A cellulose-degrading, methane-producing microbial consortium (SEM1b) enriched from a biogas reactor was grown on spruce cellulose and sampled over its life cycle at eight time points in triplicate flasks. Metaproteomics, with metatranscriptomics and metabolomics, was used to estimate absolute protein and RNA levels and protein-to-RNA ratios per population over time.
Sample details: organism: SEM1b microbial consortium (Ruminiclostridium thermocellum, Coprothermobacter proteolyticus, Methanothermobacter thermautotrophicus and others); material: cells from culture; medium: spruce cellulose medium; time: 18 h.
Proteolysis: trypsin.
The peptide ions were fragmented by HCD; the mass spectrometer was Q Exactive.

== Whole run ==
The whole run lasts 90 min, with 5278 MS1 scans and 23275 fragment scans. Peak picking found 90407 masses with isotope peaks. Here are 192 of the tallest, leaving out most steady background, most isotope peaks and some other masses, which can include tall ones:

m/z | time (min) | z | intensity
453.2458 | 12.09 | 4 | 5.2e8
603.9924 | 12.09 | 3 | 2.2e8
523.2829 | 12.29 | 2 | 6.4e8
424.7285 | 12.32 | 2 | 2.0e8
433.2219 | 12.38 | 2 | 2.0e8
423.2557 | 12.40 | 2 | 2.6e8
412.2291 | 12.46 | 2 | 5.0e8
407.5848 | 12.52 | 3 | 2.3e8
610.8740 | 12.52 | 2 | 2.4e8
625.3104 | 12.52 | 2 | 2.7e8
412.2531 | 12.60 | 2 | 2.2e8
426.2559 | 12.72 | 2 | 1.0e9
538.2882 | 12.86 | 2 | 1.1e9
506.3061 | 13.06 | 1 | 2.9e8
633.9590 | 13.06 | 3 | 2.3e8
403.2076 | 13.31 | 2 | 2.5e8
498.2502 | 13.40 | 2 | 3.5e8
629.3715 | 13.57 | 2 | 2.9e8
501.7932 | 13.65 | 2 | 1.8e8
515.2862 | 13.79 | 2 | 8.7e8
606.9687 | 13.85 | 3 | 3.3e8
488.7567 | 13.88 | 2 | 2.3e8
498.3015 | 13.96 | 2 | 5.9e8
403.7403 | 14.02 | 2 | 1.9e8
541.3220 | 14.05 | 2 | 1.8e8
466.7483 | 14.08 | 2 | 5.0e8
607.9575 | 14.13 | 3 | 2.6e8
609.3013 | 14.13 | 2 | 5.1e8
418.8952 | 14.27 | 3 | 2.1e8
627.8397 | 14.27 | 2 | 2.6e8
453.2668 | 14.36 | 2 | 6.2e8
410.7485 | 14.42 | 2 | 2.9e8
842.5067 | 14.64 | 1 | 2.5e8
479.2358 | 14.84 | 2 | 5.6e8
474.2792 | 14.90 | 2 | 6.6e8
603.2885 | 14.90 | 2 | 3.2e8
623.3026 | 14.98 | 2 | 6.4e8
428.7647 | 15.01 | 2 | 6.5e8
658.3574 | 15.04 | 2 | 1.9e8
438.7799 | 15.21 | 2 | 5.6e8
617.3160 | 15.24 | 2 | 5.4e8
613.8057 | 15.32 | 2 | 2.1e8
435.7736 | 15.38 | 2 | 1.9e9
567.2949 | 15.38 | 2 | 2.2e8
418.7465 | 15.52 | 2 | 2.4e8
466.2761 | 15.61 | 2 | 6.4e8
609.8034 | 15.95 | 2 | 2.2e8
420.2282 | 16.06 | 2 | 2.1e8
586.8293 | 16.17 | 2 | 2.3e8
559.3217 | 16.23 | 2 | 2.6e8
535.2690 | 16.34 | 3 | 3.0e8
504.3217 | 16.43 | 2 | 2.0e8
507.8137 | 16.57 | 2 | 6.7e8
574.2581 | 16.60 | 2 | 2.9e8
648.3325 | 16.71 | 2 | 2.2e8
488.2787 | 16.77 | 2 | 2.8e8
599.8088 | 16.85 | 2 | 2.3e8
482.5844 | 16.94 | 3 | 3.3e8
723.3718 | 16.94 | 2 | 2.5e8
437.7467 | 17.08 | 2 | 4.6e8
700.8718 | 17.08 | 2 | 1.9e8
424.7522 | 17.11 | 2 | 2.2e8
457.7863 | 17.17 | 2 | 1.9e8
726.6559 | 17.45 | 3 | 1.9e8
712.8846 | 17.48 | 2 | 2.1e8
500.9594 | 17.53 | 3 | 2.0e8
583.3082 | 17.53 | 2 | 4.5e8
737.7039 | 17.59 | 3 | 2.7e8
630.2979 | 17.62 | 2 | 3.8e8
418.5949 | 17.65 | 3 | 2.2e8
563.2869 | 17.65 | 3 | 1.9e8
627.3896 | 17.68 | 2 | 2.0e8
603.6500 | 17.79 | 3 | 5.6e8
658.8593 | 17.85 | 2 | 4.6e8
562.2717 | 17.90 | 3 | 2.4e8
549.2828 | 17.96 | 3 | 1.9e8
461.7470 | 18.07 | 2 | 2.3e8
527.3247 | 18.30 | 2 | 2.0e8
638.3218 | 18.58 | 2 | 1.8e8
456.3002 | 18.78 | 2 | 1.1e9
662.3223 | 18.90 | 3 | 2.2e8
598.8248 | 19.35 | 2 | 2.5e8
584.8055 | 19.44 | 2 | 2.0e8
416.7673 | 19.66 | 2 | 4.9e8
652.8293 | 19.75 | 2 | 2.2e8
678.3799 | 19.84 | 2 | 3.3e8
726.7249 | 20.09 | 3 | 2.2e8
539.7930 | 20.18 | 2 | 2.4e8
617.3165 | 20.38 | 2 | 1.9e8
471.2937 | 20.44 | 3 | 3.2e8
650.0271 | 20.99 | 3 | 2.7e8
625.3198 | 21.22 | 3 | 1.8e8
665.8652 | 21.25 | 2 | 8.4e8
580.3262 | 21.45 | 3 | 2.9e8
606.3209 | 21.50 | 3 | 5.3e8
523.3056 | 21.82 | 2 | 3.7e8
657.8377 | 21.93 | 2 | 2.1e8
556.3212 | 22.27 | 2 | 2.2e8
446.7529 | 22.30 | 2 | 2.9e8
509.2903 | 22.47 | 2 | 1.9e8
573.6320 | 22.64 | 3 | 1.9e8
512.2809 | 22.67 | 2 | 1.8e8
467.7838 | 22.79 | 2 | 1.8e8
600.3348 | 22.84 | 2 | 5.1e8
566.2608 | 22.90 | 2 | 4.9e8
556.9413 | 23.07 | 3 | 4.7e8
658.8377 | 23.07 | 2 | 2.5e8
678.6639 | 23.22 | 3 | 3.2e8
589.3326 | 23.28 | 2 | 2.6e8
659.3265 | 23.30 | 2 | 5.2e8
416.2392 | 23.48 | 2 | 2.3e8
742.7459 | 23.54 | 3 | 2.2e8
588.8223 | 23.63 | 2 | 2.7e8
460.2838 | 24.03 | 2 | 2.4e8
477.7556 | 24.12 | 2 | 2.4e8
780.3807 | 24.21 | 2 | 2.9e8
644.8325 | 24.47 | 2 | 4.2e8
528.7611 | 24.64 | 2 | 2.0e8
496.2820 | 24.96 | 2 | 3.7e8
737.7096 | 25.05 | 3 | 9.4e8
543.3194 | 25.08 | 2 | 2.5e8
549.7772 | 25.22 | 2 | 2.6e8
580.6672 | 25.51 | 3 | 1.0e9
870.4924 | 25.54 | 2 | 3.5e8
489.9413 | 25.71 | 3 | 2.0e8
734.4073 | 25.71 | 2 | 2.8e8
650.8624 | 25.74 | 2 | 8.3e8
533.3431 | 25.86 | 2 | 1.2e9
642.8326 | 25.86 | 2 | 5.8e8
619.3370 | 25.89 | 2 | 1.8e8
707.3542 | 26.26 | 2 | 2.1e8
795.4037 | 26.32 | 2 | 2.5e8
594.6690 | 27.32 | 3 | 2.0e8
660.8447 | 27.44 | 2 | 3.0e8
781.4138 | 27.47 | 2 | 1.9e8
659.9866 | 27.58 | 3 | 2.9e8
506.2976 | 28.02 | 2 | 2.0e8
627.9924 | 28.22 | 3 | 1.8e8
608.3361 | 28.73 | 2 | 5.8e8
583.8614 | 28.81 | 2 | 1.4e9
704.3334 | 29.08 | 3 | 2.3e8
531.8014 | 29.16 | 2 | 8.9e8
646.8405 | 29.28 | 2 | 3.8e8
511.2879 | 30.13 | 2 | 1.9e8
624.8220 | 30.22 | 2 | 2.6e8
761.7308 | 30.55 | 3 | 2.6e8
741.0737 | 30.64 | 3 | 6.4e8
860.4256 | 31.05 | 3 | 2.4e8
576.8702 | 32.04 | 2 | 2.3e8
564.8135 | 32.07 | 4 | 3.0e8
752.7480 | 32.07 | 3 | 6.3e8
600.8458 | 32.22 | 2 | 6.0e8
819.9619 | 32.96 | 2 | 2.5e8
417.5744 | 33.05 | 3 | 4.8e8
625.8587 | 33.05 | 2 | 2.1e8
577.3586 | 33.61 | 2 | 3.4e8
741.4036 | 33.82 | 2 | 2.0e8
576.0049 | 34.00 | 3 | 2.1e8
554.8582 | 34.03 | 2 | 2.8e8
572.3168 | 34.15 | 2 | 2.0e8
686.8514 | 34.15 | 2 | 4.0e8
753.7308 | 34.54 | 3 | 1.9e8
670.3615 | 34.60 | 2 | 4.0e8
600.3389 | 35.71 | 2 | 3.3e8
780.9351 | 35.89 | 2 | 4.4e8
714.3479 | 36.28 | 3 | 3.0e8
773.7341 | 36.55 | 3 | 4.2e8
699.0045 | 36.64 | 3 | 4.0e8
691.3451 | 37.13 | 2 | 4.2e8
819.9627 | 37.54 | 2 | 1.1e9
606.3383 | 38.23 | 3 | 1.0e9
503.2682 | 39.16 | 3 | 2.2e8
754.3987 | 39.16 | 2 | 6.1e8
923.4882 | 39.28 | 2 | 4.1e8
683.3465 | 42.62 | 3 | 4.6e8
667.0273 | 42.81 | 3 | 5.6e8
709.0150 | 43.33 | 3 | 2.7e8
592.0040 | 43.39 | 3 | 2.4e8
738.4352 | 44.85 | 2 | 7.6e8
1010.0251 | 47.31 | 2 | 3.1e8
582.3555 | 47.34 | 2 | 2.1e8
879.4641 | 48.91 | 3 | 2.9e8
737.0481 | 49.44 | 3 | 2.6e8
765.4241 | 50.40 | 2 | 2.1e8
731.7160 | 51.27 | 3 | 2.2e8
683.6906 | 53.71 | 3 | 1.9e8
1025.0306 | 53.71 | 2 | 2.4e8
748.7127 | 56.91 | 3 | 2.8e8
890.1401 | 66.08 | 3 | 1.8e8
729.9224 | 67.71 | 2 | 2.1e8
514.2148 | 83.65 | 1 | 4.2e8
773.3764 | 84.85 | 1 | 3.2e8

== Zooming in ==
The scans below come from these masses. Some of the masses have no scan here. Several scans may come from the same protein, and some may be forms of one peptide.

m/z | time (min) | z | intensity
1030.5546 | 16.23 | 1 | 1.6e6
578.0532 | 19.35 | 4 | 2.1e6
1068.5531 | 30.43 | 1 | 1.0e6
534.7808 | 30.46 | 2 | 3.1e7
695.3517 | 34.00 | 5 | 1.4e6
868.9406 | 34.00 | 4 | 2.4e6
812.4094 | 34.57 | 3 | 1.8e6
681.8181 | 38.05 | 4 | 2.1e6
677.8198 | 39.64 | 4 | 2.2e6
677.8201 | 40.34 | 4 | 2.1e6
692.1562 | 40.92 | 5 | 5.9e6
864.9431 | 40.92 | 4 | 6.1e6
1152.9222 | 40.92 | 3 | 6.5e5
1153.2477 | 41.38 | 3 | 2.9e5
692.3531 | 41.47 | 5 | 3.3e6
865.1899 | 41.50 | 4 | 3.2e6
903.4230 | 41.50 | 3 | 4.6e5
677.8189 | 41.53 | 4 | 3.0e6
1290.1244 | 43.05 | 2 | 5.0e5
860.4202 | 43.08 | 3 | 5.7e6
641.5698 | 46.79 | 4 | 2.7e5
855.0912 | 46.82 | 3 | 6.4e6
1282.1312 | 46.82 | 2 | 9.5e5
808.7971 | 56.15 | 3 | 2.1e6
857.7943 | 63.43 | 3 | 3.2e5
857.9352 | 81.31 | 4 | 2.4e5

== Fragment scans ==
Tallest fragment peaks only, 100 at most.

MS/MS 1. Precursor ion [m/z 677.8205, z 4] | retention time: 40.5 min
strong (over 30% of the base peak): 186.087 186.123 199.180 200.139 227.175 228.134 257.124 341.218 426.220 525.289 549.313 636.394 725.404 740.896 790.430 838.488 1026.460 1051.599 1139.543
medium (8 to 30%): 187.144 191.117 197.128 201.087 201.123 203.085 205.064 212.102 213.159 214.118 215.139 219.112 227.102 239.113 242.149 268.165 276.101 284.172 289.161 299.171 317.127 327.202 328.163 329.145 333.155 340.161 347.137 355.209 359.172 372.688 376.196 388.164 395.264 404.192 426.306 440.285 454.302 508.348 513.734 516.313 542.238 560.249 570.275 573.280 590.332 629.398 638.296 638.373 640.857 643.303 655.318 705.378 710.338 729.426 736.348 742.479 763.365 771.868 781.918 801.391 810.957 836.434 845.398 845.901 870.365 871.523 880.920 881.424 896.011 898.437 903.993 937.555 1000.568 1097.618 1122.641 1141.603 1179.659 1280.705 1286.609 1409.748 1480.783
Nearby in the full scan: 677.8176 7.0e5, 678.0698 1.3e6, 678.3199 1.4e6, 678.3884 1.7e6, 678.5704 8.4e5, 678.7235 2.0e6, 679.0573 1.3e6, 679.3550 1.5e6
Peptide: MANAATIAGM[+15.9949]AFANAFLGVC[+57.0215]HSMAHK (99%)
Protein: Aldehyde-alcohol dehydrogenase (Cthe_0423, A3DCI2, Acetivibrio thermocellus)
Assigned peaks: 203.085 b_2, 284.172 y_2, 317.127 b_3, 355.209 y_3, 388.164 b_4, 513.734 y_9^2, 542.238 b_6-18, 560.249 b_6, 570.275 y_10^2, 573.280 y_5, 655.318 b_7-18, 710.338 y_6, 736.348 y_13^2, 771.868 y_14^2, 801.391 b_9, 845.398 y_15^2, 845.901 y_15^2 M+1, 870.365 y_7, 880.920 y_16^2, 881.424 y_16^2 M+1, 1026.460 y_9, 1139.543 y_10, 1286.609 y_11

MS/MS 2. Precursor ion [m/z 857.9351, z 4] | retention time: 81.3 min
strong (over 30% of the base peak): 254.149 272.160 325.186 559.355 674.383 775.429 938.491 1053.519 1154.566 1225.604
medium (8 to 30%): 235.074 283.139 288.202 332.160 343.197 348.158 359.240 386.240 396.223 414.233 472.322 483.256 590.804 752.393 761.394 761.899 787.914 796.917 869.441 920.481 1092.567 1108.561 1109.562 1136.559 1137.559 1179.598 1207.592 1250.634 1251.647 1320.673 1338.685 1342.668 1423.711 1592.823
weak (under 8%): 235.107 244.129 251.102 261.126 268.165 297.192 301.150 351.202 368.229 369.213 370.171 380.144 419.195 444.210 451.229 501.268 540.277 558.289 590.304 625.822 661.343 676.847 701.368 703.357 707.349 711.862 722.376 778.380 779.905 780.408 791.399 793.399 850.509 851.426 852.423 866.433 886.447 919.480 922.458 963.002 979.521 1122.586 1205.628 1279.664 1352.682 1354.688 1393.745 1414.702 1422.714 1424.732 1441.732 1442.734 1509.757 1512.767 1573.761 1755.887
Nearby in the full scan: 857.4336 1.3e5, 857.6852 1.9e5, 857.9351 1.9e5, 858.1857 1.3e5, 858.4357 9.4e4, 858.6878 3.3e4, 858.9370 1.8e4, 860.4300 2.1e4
Peptide: GLTAASGIDALTHALEAYVSM[+15.9949]LATDYTDSLALR picked at isotope +2 (99%)
Protein: Aldehyde-alcohol dehydrogenase (Cthe_0423, A3DCI2, Acetivibrio thermocellus)
Assigned peaks: 235.074 int. SM[+15.9949], 235.107 int. AY, 244.129 int. TAA, 254.149 b_3-18, 261.126 int. M[+15.9949]L, 272.160 b_3, 288.202 y_2, 325.186 b_4-18, 332.160 int. M[+15.9949]LA, 343.197 b_4, 348.158 int. SM[+15.9949]L, 359.240 y_3, 380.144 int. TDY, 386.240 a_5, 396.223 b_5-18, 414.233 b_5, 419.195 int. SM[+15.9949]LA, 451.229 int. HALE, 472.322 y_4, 483.256 b_6-18, 501.268 b_6, 540.277 b_7-18, 558.289 b_7, 559.355 y_5, 674.383 y_6, 752.393 b_16-18^2, 761.394 b_16^2, 761.899 b_16^2 M+1, 775.429 y_7, 787.914 b_17-18^2, 796.917 b_17^2, 869.441 b_18-18^2, 920.481 y_8-18, 938.491 y_8, 1053.519 y_9, 1136.559 y_10-18, 1137.559 y_10-18 M+1, 1154.566 y_10, 1207.592 y_11-18, 1225.604 y_11, 1279.664 b_14, 1320.673 y_12-18, 1338.685 y_12, 1592.823 b_17, 1755.887 b_18

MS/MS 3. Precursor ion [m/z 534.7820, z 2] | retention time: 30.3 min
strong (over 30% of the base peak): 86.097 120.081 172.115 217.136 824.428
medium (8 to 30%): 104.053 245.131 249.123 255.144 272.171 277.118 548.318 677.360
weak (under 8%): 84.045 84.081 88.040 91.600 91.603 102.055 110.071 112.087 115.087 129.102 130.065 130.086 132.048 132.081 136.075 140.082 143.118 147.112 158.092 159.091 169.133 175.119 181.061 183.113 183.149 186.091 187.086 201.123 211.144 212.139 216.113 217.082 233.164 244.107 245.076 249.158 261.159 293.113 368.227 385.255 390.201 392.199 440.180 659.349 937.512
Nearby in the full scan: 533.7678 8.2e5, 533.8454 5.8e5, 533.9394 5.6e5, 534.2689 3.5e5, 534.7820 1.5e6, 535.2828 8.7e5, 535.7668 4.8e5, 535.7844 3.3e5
Peptide: MIFEYLPR (99%)
Protein: Aldehyde-alcohol dehydrogenase (Cthe_0423, A3DCI2, Acetivibrio thermocellus)
Assigned peaks: 84.045 immonium E-18, 86.097 immonium L/I, 102.055 immonium E, 104.053 immonium M, 112.087 immonium R-17, 120.081 immonium F, 136.075 immonium Y, 158.092 y_1-17, 175.119 y_1, 183.149 int. LP-28, 211.144 int. LP, 217.136 a_2, 233.164 int. IF-28, 245.131 b_2, 249.123 int. FE-28, 255.144 y_2-17, 261.159 int. IF, 272.171 y_2, 277.118 int. FE, 293.113 int. EY, 368.227 y_3-17, 385.255 y_3, 390.201 int. IFE, 392.199 b_3, 440.180 int. FEY, 548.318 y_4, 659.349 y_5-18, 677.360 y_5, 824.428 y_6, 937.512 y_7

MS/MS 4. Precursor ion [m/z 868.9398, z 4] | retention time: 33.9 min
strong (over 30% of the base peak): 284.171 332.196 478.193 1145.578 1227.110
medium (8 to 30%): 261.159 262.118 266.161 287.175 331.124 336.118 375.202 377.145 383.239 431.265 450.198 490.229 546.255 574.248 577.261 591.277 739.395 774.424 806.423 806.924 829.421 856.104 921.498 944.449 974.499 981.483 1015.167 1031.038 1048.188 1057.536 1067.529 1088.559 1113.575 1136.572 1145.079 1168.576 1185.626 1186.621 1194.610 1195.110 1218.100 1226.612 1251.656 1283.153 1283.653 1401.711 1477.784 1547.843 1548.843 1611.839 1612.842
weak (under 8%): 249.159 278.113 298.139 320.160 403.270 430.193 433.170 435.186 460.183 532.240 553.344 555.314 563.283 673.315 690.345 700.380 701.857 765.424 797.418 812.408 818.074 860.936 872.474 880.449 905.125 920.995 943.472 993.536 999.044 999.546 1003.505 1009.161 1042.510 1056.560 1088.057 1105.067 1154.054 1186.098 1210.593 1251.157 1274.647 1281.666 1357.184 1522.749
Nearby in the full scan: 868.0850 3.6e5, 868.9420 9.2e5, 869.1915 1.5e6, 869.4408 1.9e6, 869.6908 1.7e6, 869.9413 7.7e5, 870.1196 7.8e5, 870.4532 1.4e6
Peptide: AFIVTDNFLYNNGYTKPITDKLDEM[+15.9949]GIVHK (99%)
Protein: Aldehyde-alcohol dehydrogenase (Cthe_0423, A3DCI2, Acetivibrio thermocellus)
Assigned peaks: 266.161 y_2-18, 284.171 y_2, 331.124 int. TDN, 332.196 b_3, 375.202 int. NFL, 377.145 int. DNF, 383.239 y_3, 403.270 a_4, 430.193 int. VTDN, 431.265 b_4, 478.193 int. TDNF, 490.229 int. DNFL, 553.344 y_5, 555.314 int. PITDK, 700.380 y_6, 765.424 y_7-64, 774.424 y_14-64^2, 797.418 y_14-18^2, 806.423 y_14^2, 806.924 y_14^2 M+1, 818.074 y_21^3, 829.421 y_7, 880.449 y_8-64, 920.995 y_16^2, 921.498 y_16^2 M+1, 944.449 y_8, 993.536 y_9-64, 999.044 y_18-64^2, 999.546 y_18-64^2 M+1, 1031.038 y_18^2, 1057.536 y_9, 1088.057 y_19^2, 1088.559 y_19^2 M+1, 1136.572 y_20-17^2, 1145.079 y_20^2, 1145.578 y_20^2 M+1, 1185.626 y_10, 1186.621 y_10 M+1, 1194.610 y_21-64^2, 1195.110 y_21-64^2 M+1, 1218.100 y_21-17^2, 1226.612 y_21^2, 1227.110 y_21^2 M+1, 1251.157 y_22-64^2, 1251.656 y_22-64^2 M+1, 1274.647 y_22-17^2, 1283.153 y_22^2, 1283.653 y_22^2 M+1, 1401.711 y_12, 1547.843 y_14-64, 1548.843 y_14-64 M+1, 1611.839 y_14, 1612.842 y_14 M+1

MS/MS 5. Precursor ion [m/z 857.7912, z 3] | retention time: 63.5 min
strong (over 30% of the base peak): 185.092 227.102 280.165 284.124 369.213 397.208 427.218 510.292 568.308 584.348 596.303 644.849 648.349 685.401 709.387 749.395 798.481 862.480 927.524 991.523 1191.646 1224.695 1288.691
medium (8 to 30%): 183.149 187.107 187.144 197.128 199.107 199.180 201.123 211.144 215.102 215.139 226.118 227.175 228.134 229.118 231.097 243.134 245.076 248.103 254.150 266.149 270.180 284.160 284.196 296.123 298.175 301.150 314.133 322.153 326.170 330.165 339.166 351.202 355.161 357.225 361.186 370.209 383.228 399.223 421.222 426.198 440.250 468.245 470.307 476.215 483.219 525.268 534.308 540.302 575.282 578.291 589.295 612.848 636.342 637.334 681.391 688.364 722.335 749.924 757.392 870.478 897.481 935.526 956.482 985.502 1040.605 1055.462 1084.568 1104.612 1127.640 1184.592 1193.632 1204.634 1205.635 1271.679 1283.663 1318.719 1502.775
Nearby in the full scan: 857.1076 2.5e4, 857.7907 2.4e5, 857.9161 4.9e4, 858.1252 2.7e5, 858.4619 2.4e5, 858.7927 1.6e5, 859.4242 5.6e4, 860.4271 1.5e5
Peptide: AGAPEGIIGW[+3.9949]IDVPSLELTNLVM[+15.9949]R (85%)
Protein: Aldehyde-alcohol dehydrogenase (Cthe_0423, A3DCI2, Acetivibrio thermocellus)
Assigned peaks: 226.118 int. GAP, 266.149 int. VPS-18, 280.165 int. PSL-18, 284.124 int. PEG, 284.160 int. VPS, 284.196 int. GII, 298.175 int. PSL, 322.153 y_2, 330.165 int. SLE, 355.161 int. GAPE, 357.225 y_3-64, 361.186 int. IGW[+3.9949], 397.208 int. PEGI, 421.222 y_3, 426.198 b_5, 427.218 int. PSLE, 470.307 y_4-64, 476.215 int. GW[+3.9949]ID, 483.219 b_6, 510.292 int. PEGII, 534.308 y_4, 540.302 int. PSLEL, 568.308 a_7, 578.291 b_7-18, 584.348 y_5-64, 596.303 b_7, 612.848 y_11-64^2, 636.342 y_11-17^2, 644.849 y_11^2, 648.349 y_5, 681.391 a_8, 685.401 y_6-64, 709.387 b_8, 749.395 y_6, 798.481 y_7-64, 862.480 y_7, 927.524 y_8-64, 956.482 b_10, 991.523 y_8, 1040.605 y_9-64, 1104.612 y_9, 1127.640 y_10-64, 1184.592 b_12, 1191.646 y_10, 1224.695 y_11-64, 1283.663 b_13, 1288.691 y_11, 1502.775 y_13

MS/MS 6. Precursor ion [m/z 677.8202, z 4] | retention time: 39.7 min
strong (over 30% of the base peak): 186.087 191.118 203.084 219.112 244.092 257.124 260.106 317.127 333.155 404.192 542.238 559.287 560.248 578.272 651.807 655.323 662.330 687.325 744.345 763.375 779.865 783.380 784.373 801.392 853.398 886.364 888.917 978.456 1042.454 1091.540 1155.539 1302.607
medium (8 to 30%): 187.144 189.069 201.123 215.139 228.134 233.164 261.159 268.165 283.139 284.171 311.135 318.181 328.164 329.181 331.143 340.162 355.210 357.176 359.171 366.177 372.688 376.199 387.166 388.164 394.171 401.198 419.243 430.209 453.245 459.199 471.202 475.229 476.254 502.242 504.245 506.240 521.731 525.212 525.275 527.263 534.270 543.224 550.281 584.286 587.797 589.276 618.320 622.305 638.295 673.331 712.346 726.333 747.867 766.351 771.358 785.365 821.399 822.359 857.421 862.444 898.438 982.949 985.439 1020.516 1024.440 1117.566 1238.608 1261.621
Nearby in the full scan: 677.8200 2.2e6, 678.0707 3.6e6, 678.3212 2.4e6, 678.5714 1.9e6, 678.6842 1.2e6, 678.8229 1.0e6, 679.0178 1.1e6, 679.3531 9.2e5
Same precursor as scan 1. A modification may sit on another residue here, which would move the fragments between the two sites. Recurring here: scan 1's b_2, b_3, b_4, b_6, b_9, y_2 and y_3.
Peptide: MANAATIAGMAFANAFLGVC[+57.0215]HSM[+15.9949]AHK (99%)
Protein: Aldehyde-alcohol dehydrogenase (Cthe_0423, A3DCI2, Acetivibrio thermocellus)
Assigned peaks: 186.087 int. AN, 187.144 int. TI-28, 189.069 int. GM, 191.118 int. AF-28, 203.084 b_2, 215.139 int. TI, 219.112 int. AF, 233.164 int. FL-28, 257.124 int. ANA, 260.106 int. VC[+57.0215], 261.159 int. FL, 284.171 y_2, 317.127 b_3, 318.181 int. FLG, 328.164 int. ANAA, 331.143 int. AGMA, 333.155 int. FAN, 355.210 y_3, 388.164 b_4, 404.192 int. AFAN, 430.209 int. LGVC[+57.0215], 459.199 b_5, 502.242 y_4, 521.731 y_9^2, 525.275 y_5-64, 542.238 b_6-18, 543.224 b_6-17, 560.248 b_6, 578.272 y_10^2, 589.276 y_5, 651.807 y_11^2, 655.323 b_7-18, 673.331 b_7, 687.325 y_12^2, 712.346 y_13-64^2, 726.333 y_6, 744.345 y_13^2, 747.867 y_14-64^2, 771.358 y_14-17^2, 779.865 y_14^2, 783.380 b_9-18, 801.392 b_9, 821.399 y_15-64^2, 853.398 y_15^2, 886.364 y_7, 888.917 y_16^2, 978.456 y_9-64, 982.949 y_18^2, 985.439 y_8, 1024.440 y_9-18, 1042.454 y_9, 1091.540 y_10-64, 1155.539 y_10, 1238.608 y_11-64, 1302.607 y_11

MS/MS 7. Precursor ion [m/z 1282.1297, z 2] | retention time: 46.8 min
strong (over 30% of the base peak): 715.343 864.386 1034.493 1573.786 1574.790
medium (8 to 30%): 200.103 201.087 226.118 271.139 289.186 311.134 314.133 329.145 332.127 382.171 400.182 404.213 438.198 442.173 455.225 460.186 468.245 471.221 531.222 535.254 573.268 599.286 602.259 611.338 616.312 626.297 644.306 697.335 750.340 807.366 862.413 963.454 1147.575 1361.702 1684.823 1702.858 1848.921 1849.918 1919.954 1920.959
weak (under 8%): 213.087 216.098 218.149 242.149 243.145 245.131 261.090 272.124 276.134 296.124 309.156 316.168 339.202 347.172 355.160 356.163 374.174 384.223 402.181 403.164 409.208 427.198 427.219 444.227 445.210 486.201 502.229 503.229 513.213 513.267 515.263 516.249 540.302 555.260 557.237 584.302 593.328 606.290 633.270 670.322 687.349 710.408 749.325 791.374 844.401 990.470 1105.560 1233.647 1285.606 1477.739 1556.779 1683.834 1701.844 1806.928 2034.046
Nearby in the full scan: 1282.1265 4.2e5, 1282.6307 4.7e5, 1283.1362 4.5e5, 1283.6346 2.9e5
Peptide: AGAAEMLAFQPDTIIAVGGGSAMDAAK (99%)
Protein: Aldehyde-alcohol dehydrogenase (Cthe_0423, A3DCI2, Acetivibrio thermocellus)
Assigned peaks: 200.103 b_3, 201.087 int. AE, 213.087 int. PD, 216.098 int. GSA, 218.149 y_2, 226.118 int. QP, 243.145 a_4, 245.131 int. ML, 261.090 int. EM, 271.139 b_4, 272.124 int. AAE, 276.134 int. FQ, 289.186 y_3, 296.124 int. PDT-18, 314.133 int. PDT, 316.168 int. MLA, 329.145 int. GAAE, 332.127 int. AEM, 347.172 int. AFQ, 356.163 int. EML-18, 374.174 int. EML, 382.171 b_5-18, 400.182 b_5, 403.164 int. AAEM, 404.213 y_4, 427.219 int. PDTI, 444.227 int. AFQP, 445.210 int. AEML, 503.229 a_6, 513.213 b_6-18, 531.222 b_6, 535.254 y_5, 540.302 int. PDTII, 606.290 y_6, 611.338 int. PDTIIA, 616.312 a_7, 626.297 b_7-18, 644.306 b_7, 687.349 a_8, 697.335 b_8-18, 715.343 b_8, 750.340 y_8, 807.366 y_9, 844.401 b_9-18, 862.413 b_9, 864.386 y_10, 963.454 y_11, 990.470 b_10, 1034.493 y_12, 1147.575 y_13, 1361.702 y_15, 1573.786 y_17, 1574.790 y_17 M+1, 1683.834 y_18-18, 1684.823 y_18-17, 1701.844 y_18, 1702.858 y_18 M+1, 1848.921 y_19, 1849.918 y_19 M+1, 1919.954 y_20, 1920.959 y_20 M+1

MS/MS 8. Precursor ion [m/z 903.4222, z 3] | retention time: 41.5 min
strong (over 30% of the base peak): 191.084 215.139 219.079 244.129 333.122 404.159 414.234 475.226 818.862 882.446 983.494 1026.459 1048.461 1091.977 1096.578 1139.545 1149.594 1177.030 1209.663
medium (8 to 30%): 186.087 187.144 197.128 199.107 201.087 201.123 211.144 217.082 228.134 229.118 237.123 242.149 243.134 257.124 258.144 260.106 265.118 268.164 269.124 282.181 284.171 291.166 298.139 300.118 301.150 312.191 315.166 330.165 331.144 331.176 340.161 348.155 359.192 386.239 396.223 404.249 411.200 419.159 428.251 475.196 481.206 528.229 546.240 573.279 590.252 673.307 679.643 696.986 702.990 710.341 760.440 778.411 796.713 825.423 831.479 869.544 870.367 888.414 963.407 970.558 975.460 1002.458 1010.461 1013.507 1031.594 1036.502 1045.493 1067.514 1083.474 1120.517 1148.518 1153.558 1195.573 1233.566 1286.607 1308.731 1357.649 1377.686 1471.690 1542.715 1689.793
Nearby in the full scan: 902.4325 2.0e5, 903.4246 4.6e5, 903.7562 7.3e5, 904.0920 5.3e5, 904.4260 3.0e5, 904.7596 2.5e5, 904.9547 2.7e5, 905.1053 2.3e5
Same neutral mass as scan 1, at another charge. A modification may sit on another residue here, which would move the fragments between the two sites. Recurring here: scan 1's y_2, y_5, y_6, y_7, y_9, y_10 and y_11.
Peptide: M[+15.9949]ANAATIAGMAFANAFLGVC[+57.0215]HSMAHK (99%)
Protein: Aldehyde-alcohol dehydrogenase (Cthe_0423, A3DCI2, Acetivibrio thermocellus)
Assigned peaks: 191.084 a_2, 219.079 b_2, 242.149 int. IAG, 244.129 int. AAT, 257.124 int. ANA, 260.106 int. AGM, 269.124 b_3-64, 284.171 y_2, 331.144 int. AGMA, 333.122 b_3, 340.161 b_4-64, 404.159 b_4, 411.200 b_5-64, 475.196 b_5, 573.279 y_5, 710.341 y_6, 870.367 y_7, 1010.461 y_19^2, 1026.459 y_9, 1139.545 y_10, 1148.518 b_12-18, 1286.607 y_11, 1357.649 y_12, 1471.690 y_13, 1542.715 y_14, 1689.793 y_15

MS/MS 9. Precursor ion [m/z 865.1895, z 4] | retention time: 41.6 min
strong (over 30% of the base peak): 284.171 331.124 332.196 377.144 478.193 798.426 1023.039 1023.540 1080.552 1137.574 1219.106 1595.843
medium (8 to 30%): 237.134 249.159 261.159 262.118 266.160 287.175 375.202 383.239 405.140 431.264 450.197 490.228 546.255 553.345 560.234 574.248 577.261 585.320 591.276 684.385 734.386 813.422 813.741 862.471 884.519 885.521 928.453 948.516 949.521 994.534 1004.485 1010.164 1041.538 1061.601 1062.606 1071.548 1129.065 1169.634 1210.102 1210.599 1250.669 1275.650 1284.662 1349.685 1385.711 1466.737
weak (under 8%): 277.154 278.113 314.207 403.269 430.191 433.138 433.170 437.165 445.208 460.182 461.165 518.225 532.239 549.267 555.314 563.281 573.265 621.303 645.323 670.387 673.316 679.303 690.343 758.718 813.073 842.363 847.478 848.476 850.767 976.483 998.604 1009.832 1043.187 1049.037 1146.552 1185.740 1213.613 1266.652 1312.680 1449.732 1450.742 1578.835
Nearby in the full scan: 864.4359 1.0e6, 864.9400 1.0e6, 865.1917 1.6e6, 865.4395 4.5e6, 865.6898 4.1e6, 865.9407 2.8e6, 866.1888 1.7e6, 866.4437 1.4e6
Against scan 4, the neutral mass is about 15.00 Da lighter. Shared peaks include scan 4's b_3, b_4, y_2, y_3 and y_5. Shifted by that mass, divided by the ion's charge: scan 4's y_19^2 to 1080.552, y_20^2 to 1137.574, y_21^2 to 1219.106, y_21^3 to 813.073, y_22^2 to 1275.650.
Peptide: AFIVTDNFLYNN[+0.9840]GYTKPITDKLDEMGIVHK (95%)
Protein: Aldehyde-alcohol dehydrogenase (Cthe_0423, A3DCI2, Acetivibrio thermocellus)
Assigned peaks: 237.134 int. VH, 249.159 int. LY-28, 261.159 int. FI, 262.118 int. NF, 266.160 y_2-18, 277.154 int. LY, 278.113 int. YN, 284.171 y_2, 314.207 int. IVT, 331.124 int. TDN, 332.196 b_3, 375.202 int. NFL, 377.144 int. DNF, 383.239 y_3, 403.269 a_4, 430.191 int. VTDN, 431.264 b_4, 433.138 int. DEMG, 437.165 int. N[+0.9840]GYT, 478.193 int. TDNF, 490.228 int. DNFL, 553.345 y_5, 555.314 int. PITDK, 585.320 y_10^2, 684.385 y_6, 758.718 y_20^3, 798.426 y_14^2, 813.073 y_21^3, 813.422 y_7, 850.767 y_22^3, 862.471 y_15^2, 928.453 y_8, 994.534 y_17^2, 1009.832 y_26^3, 1010.164 y_26^3 M+1, 1023.039 y_18^2, 1023.540 y_18^2 M+1, 1041.538 y_9, 1071.548 y_19-18^2, 1080.552 y_19^2, 1129.065 y_20-17^2, 1137.574 y_20^2, 1169.634 y_10, 1210.102 y_21-18^2, 1210.599 y_21-17^2, 1219.106 y_21^2, 1266.652 y_11-18, 1275.650 y_22^2, 1284.662 y_11, 1385.711 y_12, 1595.843 y_14

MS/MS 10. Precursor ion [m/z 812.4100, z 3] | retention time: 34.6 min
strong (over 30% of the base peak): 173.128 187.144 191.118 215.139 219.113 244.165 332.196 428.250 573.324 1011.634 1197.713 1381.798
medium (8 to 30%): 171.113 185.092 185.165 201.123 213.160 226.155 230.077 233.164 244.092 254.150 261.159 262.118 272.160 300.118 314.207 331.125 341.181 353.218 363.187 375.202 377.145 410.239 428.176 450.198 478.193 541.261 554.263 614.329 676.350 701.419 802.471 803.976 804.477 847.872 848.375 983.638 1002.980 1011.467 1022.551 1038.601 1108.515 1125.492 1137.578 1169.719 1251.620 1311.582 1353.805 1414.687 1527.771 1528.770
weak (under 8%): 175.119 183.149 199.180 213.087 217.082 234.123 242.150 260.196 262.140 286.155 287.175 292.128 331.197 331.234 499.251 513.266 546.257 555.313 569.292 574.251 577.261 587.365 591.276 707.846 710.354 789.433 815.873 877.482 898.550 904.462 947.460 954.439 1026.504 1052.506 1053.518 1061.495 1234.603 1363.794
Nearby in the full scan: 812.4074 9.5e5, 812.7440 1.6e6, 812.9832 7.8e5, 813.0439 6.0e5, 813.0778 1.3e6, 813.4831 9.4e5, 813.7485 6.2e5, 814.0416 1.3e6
Compared with scan 9, this peptide measures about 1022.52 Da lighter. Shared peaks include scan 9's b_3. Moved by the same mass, divided by the ion's charge: scan 9's y_11 to 262.140 (y_2 here), y_12 to 363.187 (y_3 here), y_14 to 573.324 (y_5 here), y_19^2 to 569.292 (y_10^2 here), y_21^2 to 707.846 (y_12^2 here).
Peptide: AFIVTDNFLYNN[+0.9840]GYTKPITDK (99%)
Protein: Aldehyde-alcohol dehydrogenase (Cthe_0423, A3DCI2, Acetivibrio thermocellus)
Assigned peaks: 191.118 a_2, 219.113 b_2, 262.140 y_2, 314.207 int. IVT, 331.125 int. TDN, 332.196 b_3, 363.187 y_3, 375.202 int. NFL, 377.145 int. DNF, 478.193 int. TDNF, 555.313 y_5-18, 569.292 y_10^2, 573.324 y_5, 701.419 y_6, 707.846 y_12^2, 802.471 y_7, 1002.980 y_17^2, 1022.551 y_9, 1052.506 y_18^2, 1137.578 y_10, 1234.603 y_11-17, 1251.620 y_11, 1414.687 y_12, 1527.771 y_13, 1528.770 y_13 M+1

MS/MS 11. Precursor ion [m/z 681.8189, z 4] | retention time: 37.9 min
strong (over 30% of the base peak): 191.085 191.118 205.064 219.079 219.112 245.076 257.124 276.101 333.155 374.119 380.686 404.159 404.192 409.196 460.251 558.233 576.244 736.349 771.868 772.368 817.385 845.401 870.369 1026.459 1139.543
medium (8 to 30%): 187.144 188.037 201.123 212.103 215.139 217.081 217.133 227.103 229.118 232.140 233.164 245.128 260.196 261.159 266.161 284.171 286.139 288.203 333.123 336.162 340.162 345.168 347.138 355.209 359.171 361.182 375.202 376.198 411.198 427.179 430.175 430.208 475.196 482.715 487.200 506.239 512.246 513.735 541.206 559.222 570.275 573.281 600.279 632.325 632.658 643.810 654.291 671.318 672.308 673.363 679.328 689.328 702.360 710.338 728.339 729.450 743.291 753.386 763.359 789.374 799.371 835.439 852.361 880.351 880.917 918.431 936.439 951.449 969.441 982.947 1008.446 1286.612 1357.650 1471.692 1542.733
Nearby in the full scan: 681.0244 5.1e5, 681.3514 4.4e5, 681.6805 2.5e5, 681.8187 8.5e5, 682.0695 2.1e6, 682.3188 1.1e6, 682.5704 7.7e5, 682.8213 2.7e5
Relative to scan 1, this peptide measures about 15.99 Da heavier. Recurring here: that scan's y_9^2, y_10, y_10^2, y_11, y_13^2, y_14^2, y_15^2 and y_16^2. Shifted by that mass: that scan's b_2 to 219.079, b_3 to 333.123, b_4 to 404.159, b_6 to 576.244, b_9 to 817.385.
Peptide: M[+15.9949]ANAATIAGM[+15.9949]AFANAFLGVC[+57.0215]HSMAHK (99%)
Protein: Aldehyde-alcohol dehydrogenase (Cthe_0423, A3DCI2, Acetivibrio thermocellus)
Assigned peaks: 187.144 int. TI-28, 191.085 a_2, 191.118 int. AF-28, 205.064 int. GM[+15.9949], 215.139 int. TI, 219.079 b_2, 219.112 int. AF, 233.164 int. FL-28, 257.124 int. ANA, 261.159 int. FL, 266.161 y_2-18, 276.101 int. AGM[+15.9949], 284.171 y_2, 333.123 b_3, 333.155 int. FAN, 340.162 b_4-64, 347.138 int. AGM[+15.9949]A, 355.209 y_3, 404.159 b_4, 404.192 int. AFAN, 411.198 b_5-64, 427.179 y_7-17^2, 430.208 int. LGVC[+57.0215], 475.196 b_5, 512.246 b_6-64, 513.735 y_9^2, 558.233 b_6-18, 559.222 b_6-17, 570.275 y_10^2, 573.281 y_5, 576.244 b_6, 643.810 y_11^2, 671.318 b_7-18, 672.308 b_7-17, 679.328 y_12^2, 689.328 b_7, 710.338 y_6, 736.349 y_13^2, 753.386 b_9-64, 763.359 y_14-17^2, 771.868 y_14^2, 772.368 y_14^2 M+1, 799.371 b_9-18, 817.385 b_9, 845.401 y_15^2, 852.361 y_7-18, 870.369 y_7, 880.917 y_16^2, 969.441 y_8, 982.947 y_18^2, 1008.446 y_9-18, 1026.459 y_9, 1139.543 y_10, 1286.612 y_11, 1357.650 y_12, 1471.692 y_13, 1542.733 y_14

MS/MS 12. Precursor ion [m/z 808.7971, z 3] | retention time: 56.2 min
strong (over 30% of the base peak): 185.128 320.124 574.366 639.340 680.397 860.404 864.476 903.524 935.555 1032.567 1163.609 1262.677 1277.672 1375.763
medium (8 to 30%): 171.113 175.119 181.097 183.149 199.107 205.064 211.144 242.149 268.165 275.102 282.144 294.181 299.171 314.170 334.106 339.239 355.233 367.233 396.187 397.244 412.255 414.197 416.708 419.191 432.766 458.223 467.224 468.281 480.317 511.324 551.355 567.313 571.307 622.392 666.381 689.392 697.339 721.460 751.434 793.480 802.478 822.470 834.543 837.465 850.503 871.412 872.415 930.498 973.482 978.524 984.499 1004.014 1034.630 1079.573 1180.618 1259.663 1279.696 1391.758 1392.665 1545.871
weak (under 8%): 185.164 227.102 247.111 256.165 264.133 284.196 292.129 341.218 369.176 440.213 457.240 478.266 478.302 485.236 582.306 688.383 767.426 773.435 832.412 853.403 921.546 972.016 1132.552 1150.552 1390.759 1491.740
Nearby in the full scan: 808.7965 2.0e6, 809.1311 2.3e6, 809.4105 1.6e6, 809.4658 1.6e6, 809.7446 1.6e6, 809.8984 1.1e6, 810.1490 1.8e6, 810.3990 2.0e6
Peptide: IAEPLGVIAAVIPTTNPTSTAIFK (99%)
Protein: Aldehyde-alcohol dehydrogenase (Cthe_0423, A3DCI2, Acetivibrio thermocellus)
Assigned peaks: 185.128 b_2, 242.149 int. AAV, 256.165 int. IAA, 268.165 int. PLG, 284.196 int. VIA, 294.181 y_2, 314.170 b_3, 341.218 int. GVIA, 355.233 int. VIAA, 367.233 int. PLGV, 414.197 int. PTTN, 458.223 int. PTSTA, 478.302 y_4, 480.317 int. PLGVI, 551.355 int. PLGVIA, 571.307 int. PTSTAI, 639.340 y_12^2, 666.381 y_6, 680.397 b_7, 767.426 y_7, 793.480 b_8, 864.476 y_8, 935.555 b_10, 978.524 y_9, 1034.630 b_11, 1079.573 y_10, 1180.618 y_11, 1259.663 y_12-18, 1277.672 y_12, 1390.759 y_13, 1391.758 y_13 M+1

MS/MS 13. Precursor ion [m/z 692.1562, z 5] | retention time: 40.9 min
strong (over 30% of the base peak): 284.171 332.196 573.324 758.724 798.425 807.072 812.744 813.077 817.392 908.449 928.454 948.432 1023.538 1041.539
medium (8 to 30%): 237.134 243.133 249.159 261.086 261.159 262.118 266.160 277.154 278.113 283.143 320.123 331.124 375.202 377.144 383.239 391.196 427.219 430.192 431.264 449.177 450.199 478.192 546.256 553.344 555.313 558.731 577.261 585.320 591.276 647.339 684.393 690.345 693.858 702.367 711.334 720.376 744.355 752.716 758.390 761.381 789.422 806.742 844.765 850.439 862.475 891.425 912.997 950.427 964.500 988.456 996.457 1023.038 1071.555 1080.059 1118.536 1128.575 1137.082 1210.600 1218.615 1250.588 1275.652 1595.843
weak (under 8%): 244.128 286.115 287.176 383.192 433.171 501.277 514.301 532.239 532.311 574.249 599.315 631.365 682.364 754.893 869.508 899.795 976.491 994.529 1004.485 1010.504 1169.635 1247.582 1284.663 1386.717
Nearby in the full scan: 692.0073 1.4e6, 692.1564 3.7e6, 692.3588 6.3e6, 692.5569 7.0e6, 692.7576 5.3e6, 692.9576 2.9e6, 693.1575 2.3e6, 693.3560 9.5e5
Relative to scan 9, this peptide measures about 0.98 Da lighter. Shared peaks include that scan's y_10, y_10^2, y_11, y_14, y_14^2, y_15^2, y_17^2 and y_18^2. Shifted by that mass, divided by the ion's charge: scan 9's y_19^2 to 1080.059, y_20^2 to 1137.082, y_20^3 to 758.390, y_21^2 to 1218.615, y_21^3 to 812.744.
Peptide: AFIVTDNFLYNNGYTKPITDKLDEMGIVHK (99%)
Protein: Aldehyde-alcohol dehydrogenase (Cthe_0423, A3DCI2, Acetivibrio thermocellus)
Assigned peaks: 237.134 int. VH, 244.128 int. DK, 249.159 int. LY-28, 261.159 int. FI, 262.118 int. NF, 266.160 y_2-18, 277.154 int. LY, 278.113 int. YN, 284.171 y_2, 286.115 int. NNG, 331.124 int. TDN, 332.196 b_3, 375.202 int. NFL, 377.144 int. DNF, 383.239 y_3, 391.196 int. LYN, 427.219 int. PITD, 430.192 int. VTDN, 431.264 b_4, 449.177 int. YNNG, 478.192 int. TDNF, 514.301 b_5-18, 532.311 b_5, 553.344 y_5, 555.313 int. PITDK, 585.320 y_10^2, 647.339 b_6, 682.364 y_18^3, 720.376 y_19^3, 744.355 b_7-17, 758.390 y_20^3, 758.724 y_20^3 M+1, 761.381 b_7, 789.422 y_14-18^2, 798.425 y_14^2, 812.744 y_21^3, 813.077 y_21^3 M+1, 850.439 y_22^3, 862.475 y_15^2, 891.425 b_8-17, 908.449 b_8, 912.997 y_16^2, 928.454 y_8, 994.529 y_17^2, 1023.038 y_18^2, 1023.538 y_18^2 M+1, 1041.539 y_9, 1071.555 y_19-17^2, 1080.059 y_19^2, 1128.575 y_20-17^2, 1137.082 y_20^2, 1169.635 y_10, 1218.615 y_21^2, 1284.663 y_11, 1595.843 y_14

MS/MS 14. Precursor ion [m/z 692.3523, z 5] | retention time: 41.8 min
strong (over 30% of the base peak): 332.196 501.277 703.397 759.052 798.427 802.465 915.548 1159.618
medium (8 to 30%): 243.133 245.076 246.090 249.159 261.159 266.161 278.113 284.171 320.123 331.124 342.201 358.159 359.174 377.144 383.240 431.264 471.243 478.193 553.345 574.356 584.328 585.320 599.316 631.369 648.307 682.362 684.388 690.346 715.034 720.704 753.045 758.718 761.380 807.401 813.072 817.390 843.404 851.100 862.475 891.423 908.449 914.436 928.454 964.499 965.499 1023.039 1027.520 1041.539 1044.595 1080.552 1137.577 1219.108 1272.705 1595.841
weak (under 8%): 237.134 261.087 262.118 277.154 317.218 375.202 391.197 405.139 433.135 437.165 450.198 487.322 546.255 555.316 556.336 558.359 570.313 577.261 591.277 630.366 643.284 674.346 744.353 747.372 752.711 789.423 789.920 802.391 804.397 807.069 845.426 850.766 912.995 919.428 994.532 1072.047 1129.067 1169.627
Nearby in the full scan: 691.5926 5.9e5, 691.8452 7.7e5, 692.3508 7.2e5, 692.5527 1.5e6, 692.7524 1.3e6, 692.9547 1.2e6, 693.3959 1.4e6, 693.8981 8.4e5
The same neutral mass as scan 9, at another charge and at about the same time. Recurring here: that scan's y_17^2, y_18^2, y_19^2, y_20^2, y_20^3, y_21^2, y_21^3 and y_22^3.
Peptide: AFIVTDNFLYNN[+0.9840]GYTKPITDKLDEMGIVHK (98%)
Protein: Aldehyde-alcohol dehydrogenase (Cthe_0423, A3DCI2, Acetivibrio thermocellus)
Assigned peaks: 266.161 y_2-18, 284.171 y_2, 331.124 int. TDN, 332.196 b_3, 358.159 int. LDE, 375.202 int. NFL, 377.144 int. DNF, 383.240 y_3, 391.197 int. LYN, 431.264 b_4, 433.135 int. DEMG, 437.165 int. N[+0.9840]GYT, 478.193 int. TDNF, 553.345 y_5, 555.316 int. PITDK, 585.320 y_10^2, 682.362 y_18^3, 684.388 y_6, 720.704 y_19^3, 744.353 b_7-17, 758.718 y_20^3, 759.052 y_20^3 M+1, 761.380 b_7, 789.423 y_14-18^2, 789.920 y_14-18^2 M+1, 798.427 y_14^2, 813.072 y_21^3, 850.766 y_22^3, 851.100 y_22^3 M+1, 862.475 y_15^2, 891.423 b_8-17, 908.449 b_8, 912.995 y_16^2, 928.454 y_8, 994.532 y_17^2, 1023.039 y_18^2, 1041.539 y_9, 1072.047 y_19-17^2, 1080.552 y_19^2, 1129.067 y_20-17^2, 1137.577 y_20^2, 1169.627 y_10, 1219.108 y_21^2, 1595.841 y_14

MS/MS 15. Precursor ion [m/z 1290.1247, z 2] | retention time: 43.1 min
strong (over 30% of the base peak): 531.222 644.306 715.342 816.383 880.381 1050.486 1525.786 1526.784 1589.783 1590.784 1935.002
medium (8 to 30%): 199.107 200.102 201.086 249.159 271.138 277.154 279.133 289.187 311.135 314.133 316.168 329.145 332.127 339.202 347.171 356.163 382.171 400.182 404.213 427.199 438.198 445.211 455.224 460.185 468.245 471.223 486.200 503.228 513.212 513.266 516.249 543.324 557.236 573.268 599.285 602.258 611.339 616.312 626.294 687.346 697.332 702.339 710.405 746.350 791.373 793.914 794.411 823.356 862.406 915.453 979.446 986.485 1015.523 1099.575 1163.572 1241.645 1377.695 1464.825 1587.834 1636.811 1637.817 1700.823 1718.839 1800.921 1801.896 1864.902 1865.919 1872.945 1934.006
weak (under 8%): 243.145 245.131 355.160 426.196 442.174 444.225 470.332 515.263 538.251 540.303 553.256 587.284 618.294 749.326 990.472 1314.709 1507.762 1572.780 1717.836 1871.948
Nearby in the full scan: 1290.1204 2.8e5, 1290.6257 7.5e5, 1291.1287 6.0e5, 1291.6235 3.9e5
Against scan 7, this peptide measures about 15.99 Da heavier. The peaks in common include that scan's b_5, b_6, b_7, b_8, b_9, b_10, y_3 and y_4. Shifted by that mass: that scan's y_9 to 823.356, y_10 to 880.381, y_11 to 979.446, y_12 to 1050.486, y_13 to 1163.572.
Peptide: AGAAEMLAFQPDTIIAVGGGSAM[+15.9949]DAAK (99%)
Protein: Aldehyde-alcohol dehydrogenase (Cthe_0423, A3DCI2, Acetivibrio thermocellus)
Assigned peaks: 200.102 b_3, 243.145 a_4, 271.138 b_4, 289.187 y_3, 314.133 int. PDT, 316.168 int. MLA, 329.145 int. GAAE, 332.127 int. AEM, 347.171 int. AFQ, 382.171 b_5-18, 400.182 b_5, 404.213 y_4, 444.225 int. AFQP, 445.211 int. AEML, 503.228 a_6, 513.212 b_6-18, 531.222 b_6, 540.303 int. PDTII, 611.339 int. PDTIIA, 616.312 a_7, 626.294 b_7-18, 644.306 b_7, 687.346 a_8, 697.332 b_8-18, 702.339 y_8-64, 715.342 b_8, 816.383 y_10-64, 823.356 y_9, 862.406 b_9, 880.381 y_10, 915.453 y_11-64, 979.446 y_11, 986.485 y_12-64, 990.472 b_10, 1050.486 y_12, 1099.575 y_13-64, 1163.572 y_13, 1377.695 y_15, 1525.786 y_17-64, 1526.784 y_17-64 M+1, 1589.783 y_17, 1590.784 y_17 M+1, 1700.823 y_18-17, 1717.836 y_18, 1718.839 y_18 M+1, 1864.902 y_19, 1865.919 y_19 M+1, 1871.948 y_20-64, 1872.945 y_20-64 M+1

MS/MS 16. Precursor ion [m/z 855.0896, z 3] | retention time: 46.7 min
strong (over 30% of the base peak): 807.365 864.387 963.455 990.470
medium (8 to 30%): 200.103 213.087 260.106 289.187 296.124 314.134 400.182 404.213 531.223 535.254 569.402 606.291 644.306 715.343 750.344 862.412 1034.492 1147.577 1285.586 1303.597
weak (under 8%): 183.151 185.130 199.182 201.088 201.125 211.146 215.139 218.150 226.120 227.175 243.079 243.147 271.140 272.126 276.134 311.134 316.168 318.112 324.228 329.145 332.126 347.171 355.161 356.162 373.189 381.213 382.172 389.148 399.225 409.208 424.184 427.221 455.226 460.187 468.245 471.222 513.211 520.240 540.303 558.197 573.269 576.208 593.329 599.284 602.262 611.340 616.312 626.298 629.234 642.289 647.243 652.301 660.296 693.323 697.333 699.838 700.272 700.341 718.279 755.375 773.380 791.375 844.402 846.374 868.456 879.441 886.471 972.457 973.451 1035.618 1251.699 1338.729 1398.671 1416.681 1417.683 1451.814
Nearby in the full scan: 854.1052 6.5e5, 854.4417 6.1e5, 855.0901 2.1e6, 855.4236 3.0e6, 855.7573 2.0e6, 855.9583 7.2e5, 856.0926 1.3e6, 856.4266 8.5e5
Same neutral mass as scan 7, at another charge and at about the same time. The peaks in common include that scan's y_5, y_6, y_8, y_9, y_10, y_11, y_12 and y_13.
Peptide: AGAAEMLAFQPDTIIAVGGGSAMDAAK (99%)
Protein: Aldehyde-alcohol dehydrogenase (Cthe_0423, A3DCI2, Acetivibrio thermocellus)
Assigned peaks: 185.130 int. LA, 199.182 int. II-28, 200.103 b_3, 201.088 int. AE, 201.125 y_2-17, 213.087 int. PD, 215.139 int. TI, 218.150 y_2, 226.120 int. QP, 227.175 int. II, 243.147 a_4, 271.140 b_4, 272.126 int. AAE, 276.134 int. FQ, 289.187 y_3, 296.124 int. PDT-18, 314.134 int. PDT, 316.168 int. MLA, 318.112 int. AMD, 329.145 int. GAAE, 332.126 int. AEM, 347.171 int. AFQ, 373.189 int. FQP, 382.172 b_5-18, 389.148 int. AMDA, 400.182 b_5, 404.213 y_4, 424.184 y_10-17^2, 427.221 int. PDTI, 513.211 b_6-18, 531.223 b_6, 535.254 y_5, 540.303 int. PDTII, 606.291 y_6, 611.340 int. PDTIIA, 616.312 a_7, 626.298 b_7-18, 644.306 b_7, 693.323 y_7, 697.333 b_8-18, 715.343 b_8, 750.344 y_8, 807.365 y_9, 844.402 b_9-18, 846.374 y_10-18, 862.412 b_9, 864.387 y_10, 963.455 y_11, 972.457 b_10-18, 973.451 b_10-17, 990.470 b_10, 1034.492 y_12, 1147.577 y_13, 1285.586 b_13-18, 1303.597 b_13, 1398.671 b_14-18, 1416.681 b_14, 1417.683 b_14 M+1

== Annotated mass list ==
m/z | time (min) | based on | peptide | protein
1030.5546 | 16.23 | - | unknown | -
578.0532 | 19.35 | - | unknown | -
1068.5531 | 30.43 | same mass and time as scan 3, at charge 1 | MIFEYLPR | Aldehyde-alcohol dehydrogenase (A3DCI2)
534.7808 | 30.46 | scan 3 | MIFEYLPR | Aldehyde-alcohol dehydrogenase (A3DCI2)
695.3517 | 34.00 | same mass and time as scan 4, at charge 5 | AFIVTDNFLYNNGYTKPITDKLDEM[+15.9949]GIVHK | Aldehyde-alcohol dehydrogenase (A3DCI2)
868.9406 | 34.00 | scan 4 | AFIVTDNFLYNNGYTKPITDKLDEM[+15.9949]GIVHK | Aldehyde-alcohol dehydrogenase (A3DCI2)
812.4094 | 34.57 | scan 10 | AFIVTDNFLYNN[+0.9840]GYTKPITDK | Aldehyde-alcohol dehydrogenase (A3DCI2)
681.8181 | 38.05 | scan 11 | M[+15.9949]ANAATIAGM[+15.9949]AFANAFLGVC[+57.0215]HSMAHK | Aldehyde-alcohol dehydrogenase (A3DCI2)
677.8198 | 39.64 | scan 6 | MANAATIAGMAFANAFLGVC[+57.0215]HSM[+15.9949]AHK | Aldehyde-alcohol dehydrogenase (A3DCI2)
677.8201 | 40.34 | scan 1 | MANAATIAGM[+15.9949]AFANAFLGVC[+57.0215]HSMAHK | Aldehyde-alcohol dehydrogenase (A3DCI2)
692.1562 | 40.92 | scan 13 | AFIVTDNFLYNNGYTKPITDKLDEMGIVHK | Aldehyde-alcohol dehydrogenase (A3DCI2)
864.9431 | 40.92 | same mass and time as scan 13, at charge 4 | AFIVTDNFLYNNGYTKPITDKLDEMGIVHK | Aldehyde-alcohol dehydrogenase (A3DCI2)
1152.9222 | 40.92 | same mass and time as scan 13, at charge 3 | AFIVTDNFLYNNGYTKPITDKLDEMGIVHK | Aldehyde-alcohol dehydrogenase (A3DCI2)
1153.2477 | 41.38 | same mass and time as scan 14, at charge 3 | AFIVTDNFLYNN[+0.9840]GYTKPITDKLDEMGIVHK | Aldehyde-alcohol dehydrogenase (A3DCI2)
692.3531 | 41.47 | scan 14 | AFIVTDNFLYNN[+0.9840]GYTKPITDKLDEMGIVHK | Aldehyde-alcohol dehydrogenase (A3DCI2)
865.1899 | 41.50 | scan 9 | AFIVTDNFLYNN[+0.9840]GYTKPITDKLDEMGIVHK | Aldehyde-alcohol dehydrogenase (A3DCI2)
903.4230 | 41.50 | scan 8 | M[+15.9949]ANAATIAGMAFANAFLGVC[+57.0215]HSMAHK | Aldehyde-alcohol dehydrogenase (A3DCI2)
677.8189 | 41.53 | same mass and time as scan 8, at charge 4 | M[+15.9949]ANAATIAGMAFANAFLGVC[+57.0215]HSMAHK | Aldehyde-alcohol dehydrogenase (A3DCI2)
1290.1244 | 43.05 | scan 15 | AGAAEMLAFQPDTIIAVGGGSAM[+15.9949]DAAK | Aldehyde-alcohol dehydrogenase (A3DCI2)
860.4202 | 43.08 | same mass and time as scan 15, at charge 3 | AGAAEMLAFQPDTIIAVGGGSAM[+15.9949]DAAK | Aldehyde-alcohol dehydrogenase (A3DCI2)
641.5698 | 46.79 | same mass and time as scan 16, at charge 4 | AGAAEMLAFQPDTIIAVGGGSAMDAAK | Aldehyde-alcohol dehydrogenase (A3DCI2)
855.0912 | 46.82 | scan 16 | AGAAEMLAFQPDTIIAVGGGSAMDAAK | Aldehyde-alcohol dehydrogenase (A3DCI2)
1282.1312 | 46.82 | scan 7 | AGAAEMLAFQPDTIIAVGGGSAMDAAK | Aldehyde-alcohol dehydrogenase (A3DCI2)
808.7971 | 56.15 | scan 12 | IAEPLGVIAAVIPTTNPTSTAIFK | Aldehyde-alcohol dehydrogenase (A3DCI2)
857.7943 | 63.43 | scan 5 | AGAPEGIIGW[+3.9949]IDVPSLELTNLVM[+15.9949]R | Aldehyde-alcohol dehydrogenase (A3DCI2)
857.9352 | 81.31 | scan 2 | GLTAASGIDALTHALEAYVSM[+15.9949]LATDYTDSLALR picked at isotope +2 | Aldehyde-alcohol dehydrogenase (A3DCI2)

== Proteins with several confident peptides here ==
- Scans 1, 2, 3, 4, 5, 6, 7, 8, 9, 10, 11, 12, 13, 14, 15 and 16: 8 peptides of Aldehyde-alcohol dehydrogenase (Cthe_0423, A3DCI2, Acetivibrio thermocellus). These scans cover residues 108-131, 168-191, 489-518, 534-560, 652-684, 688-695 and 710-735 of its 873 residues.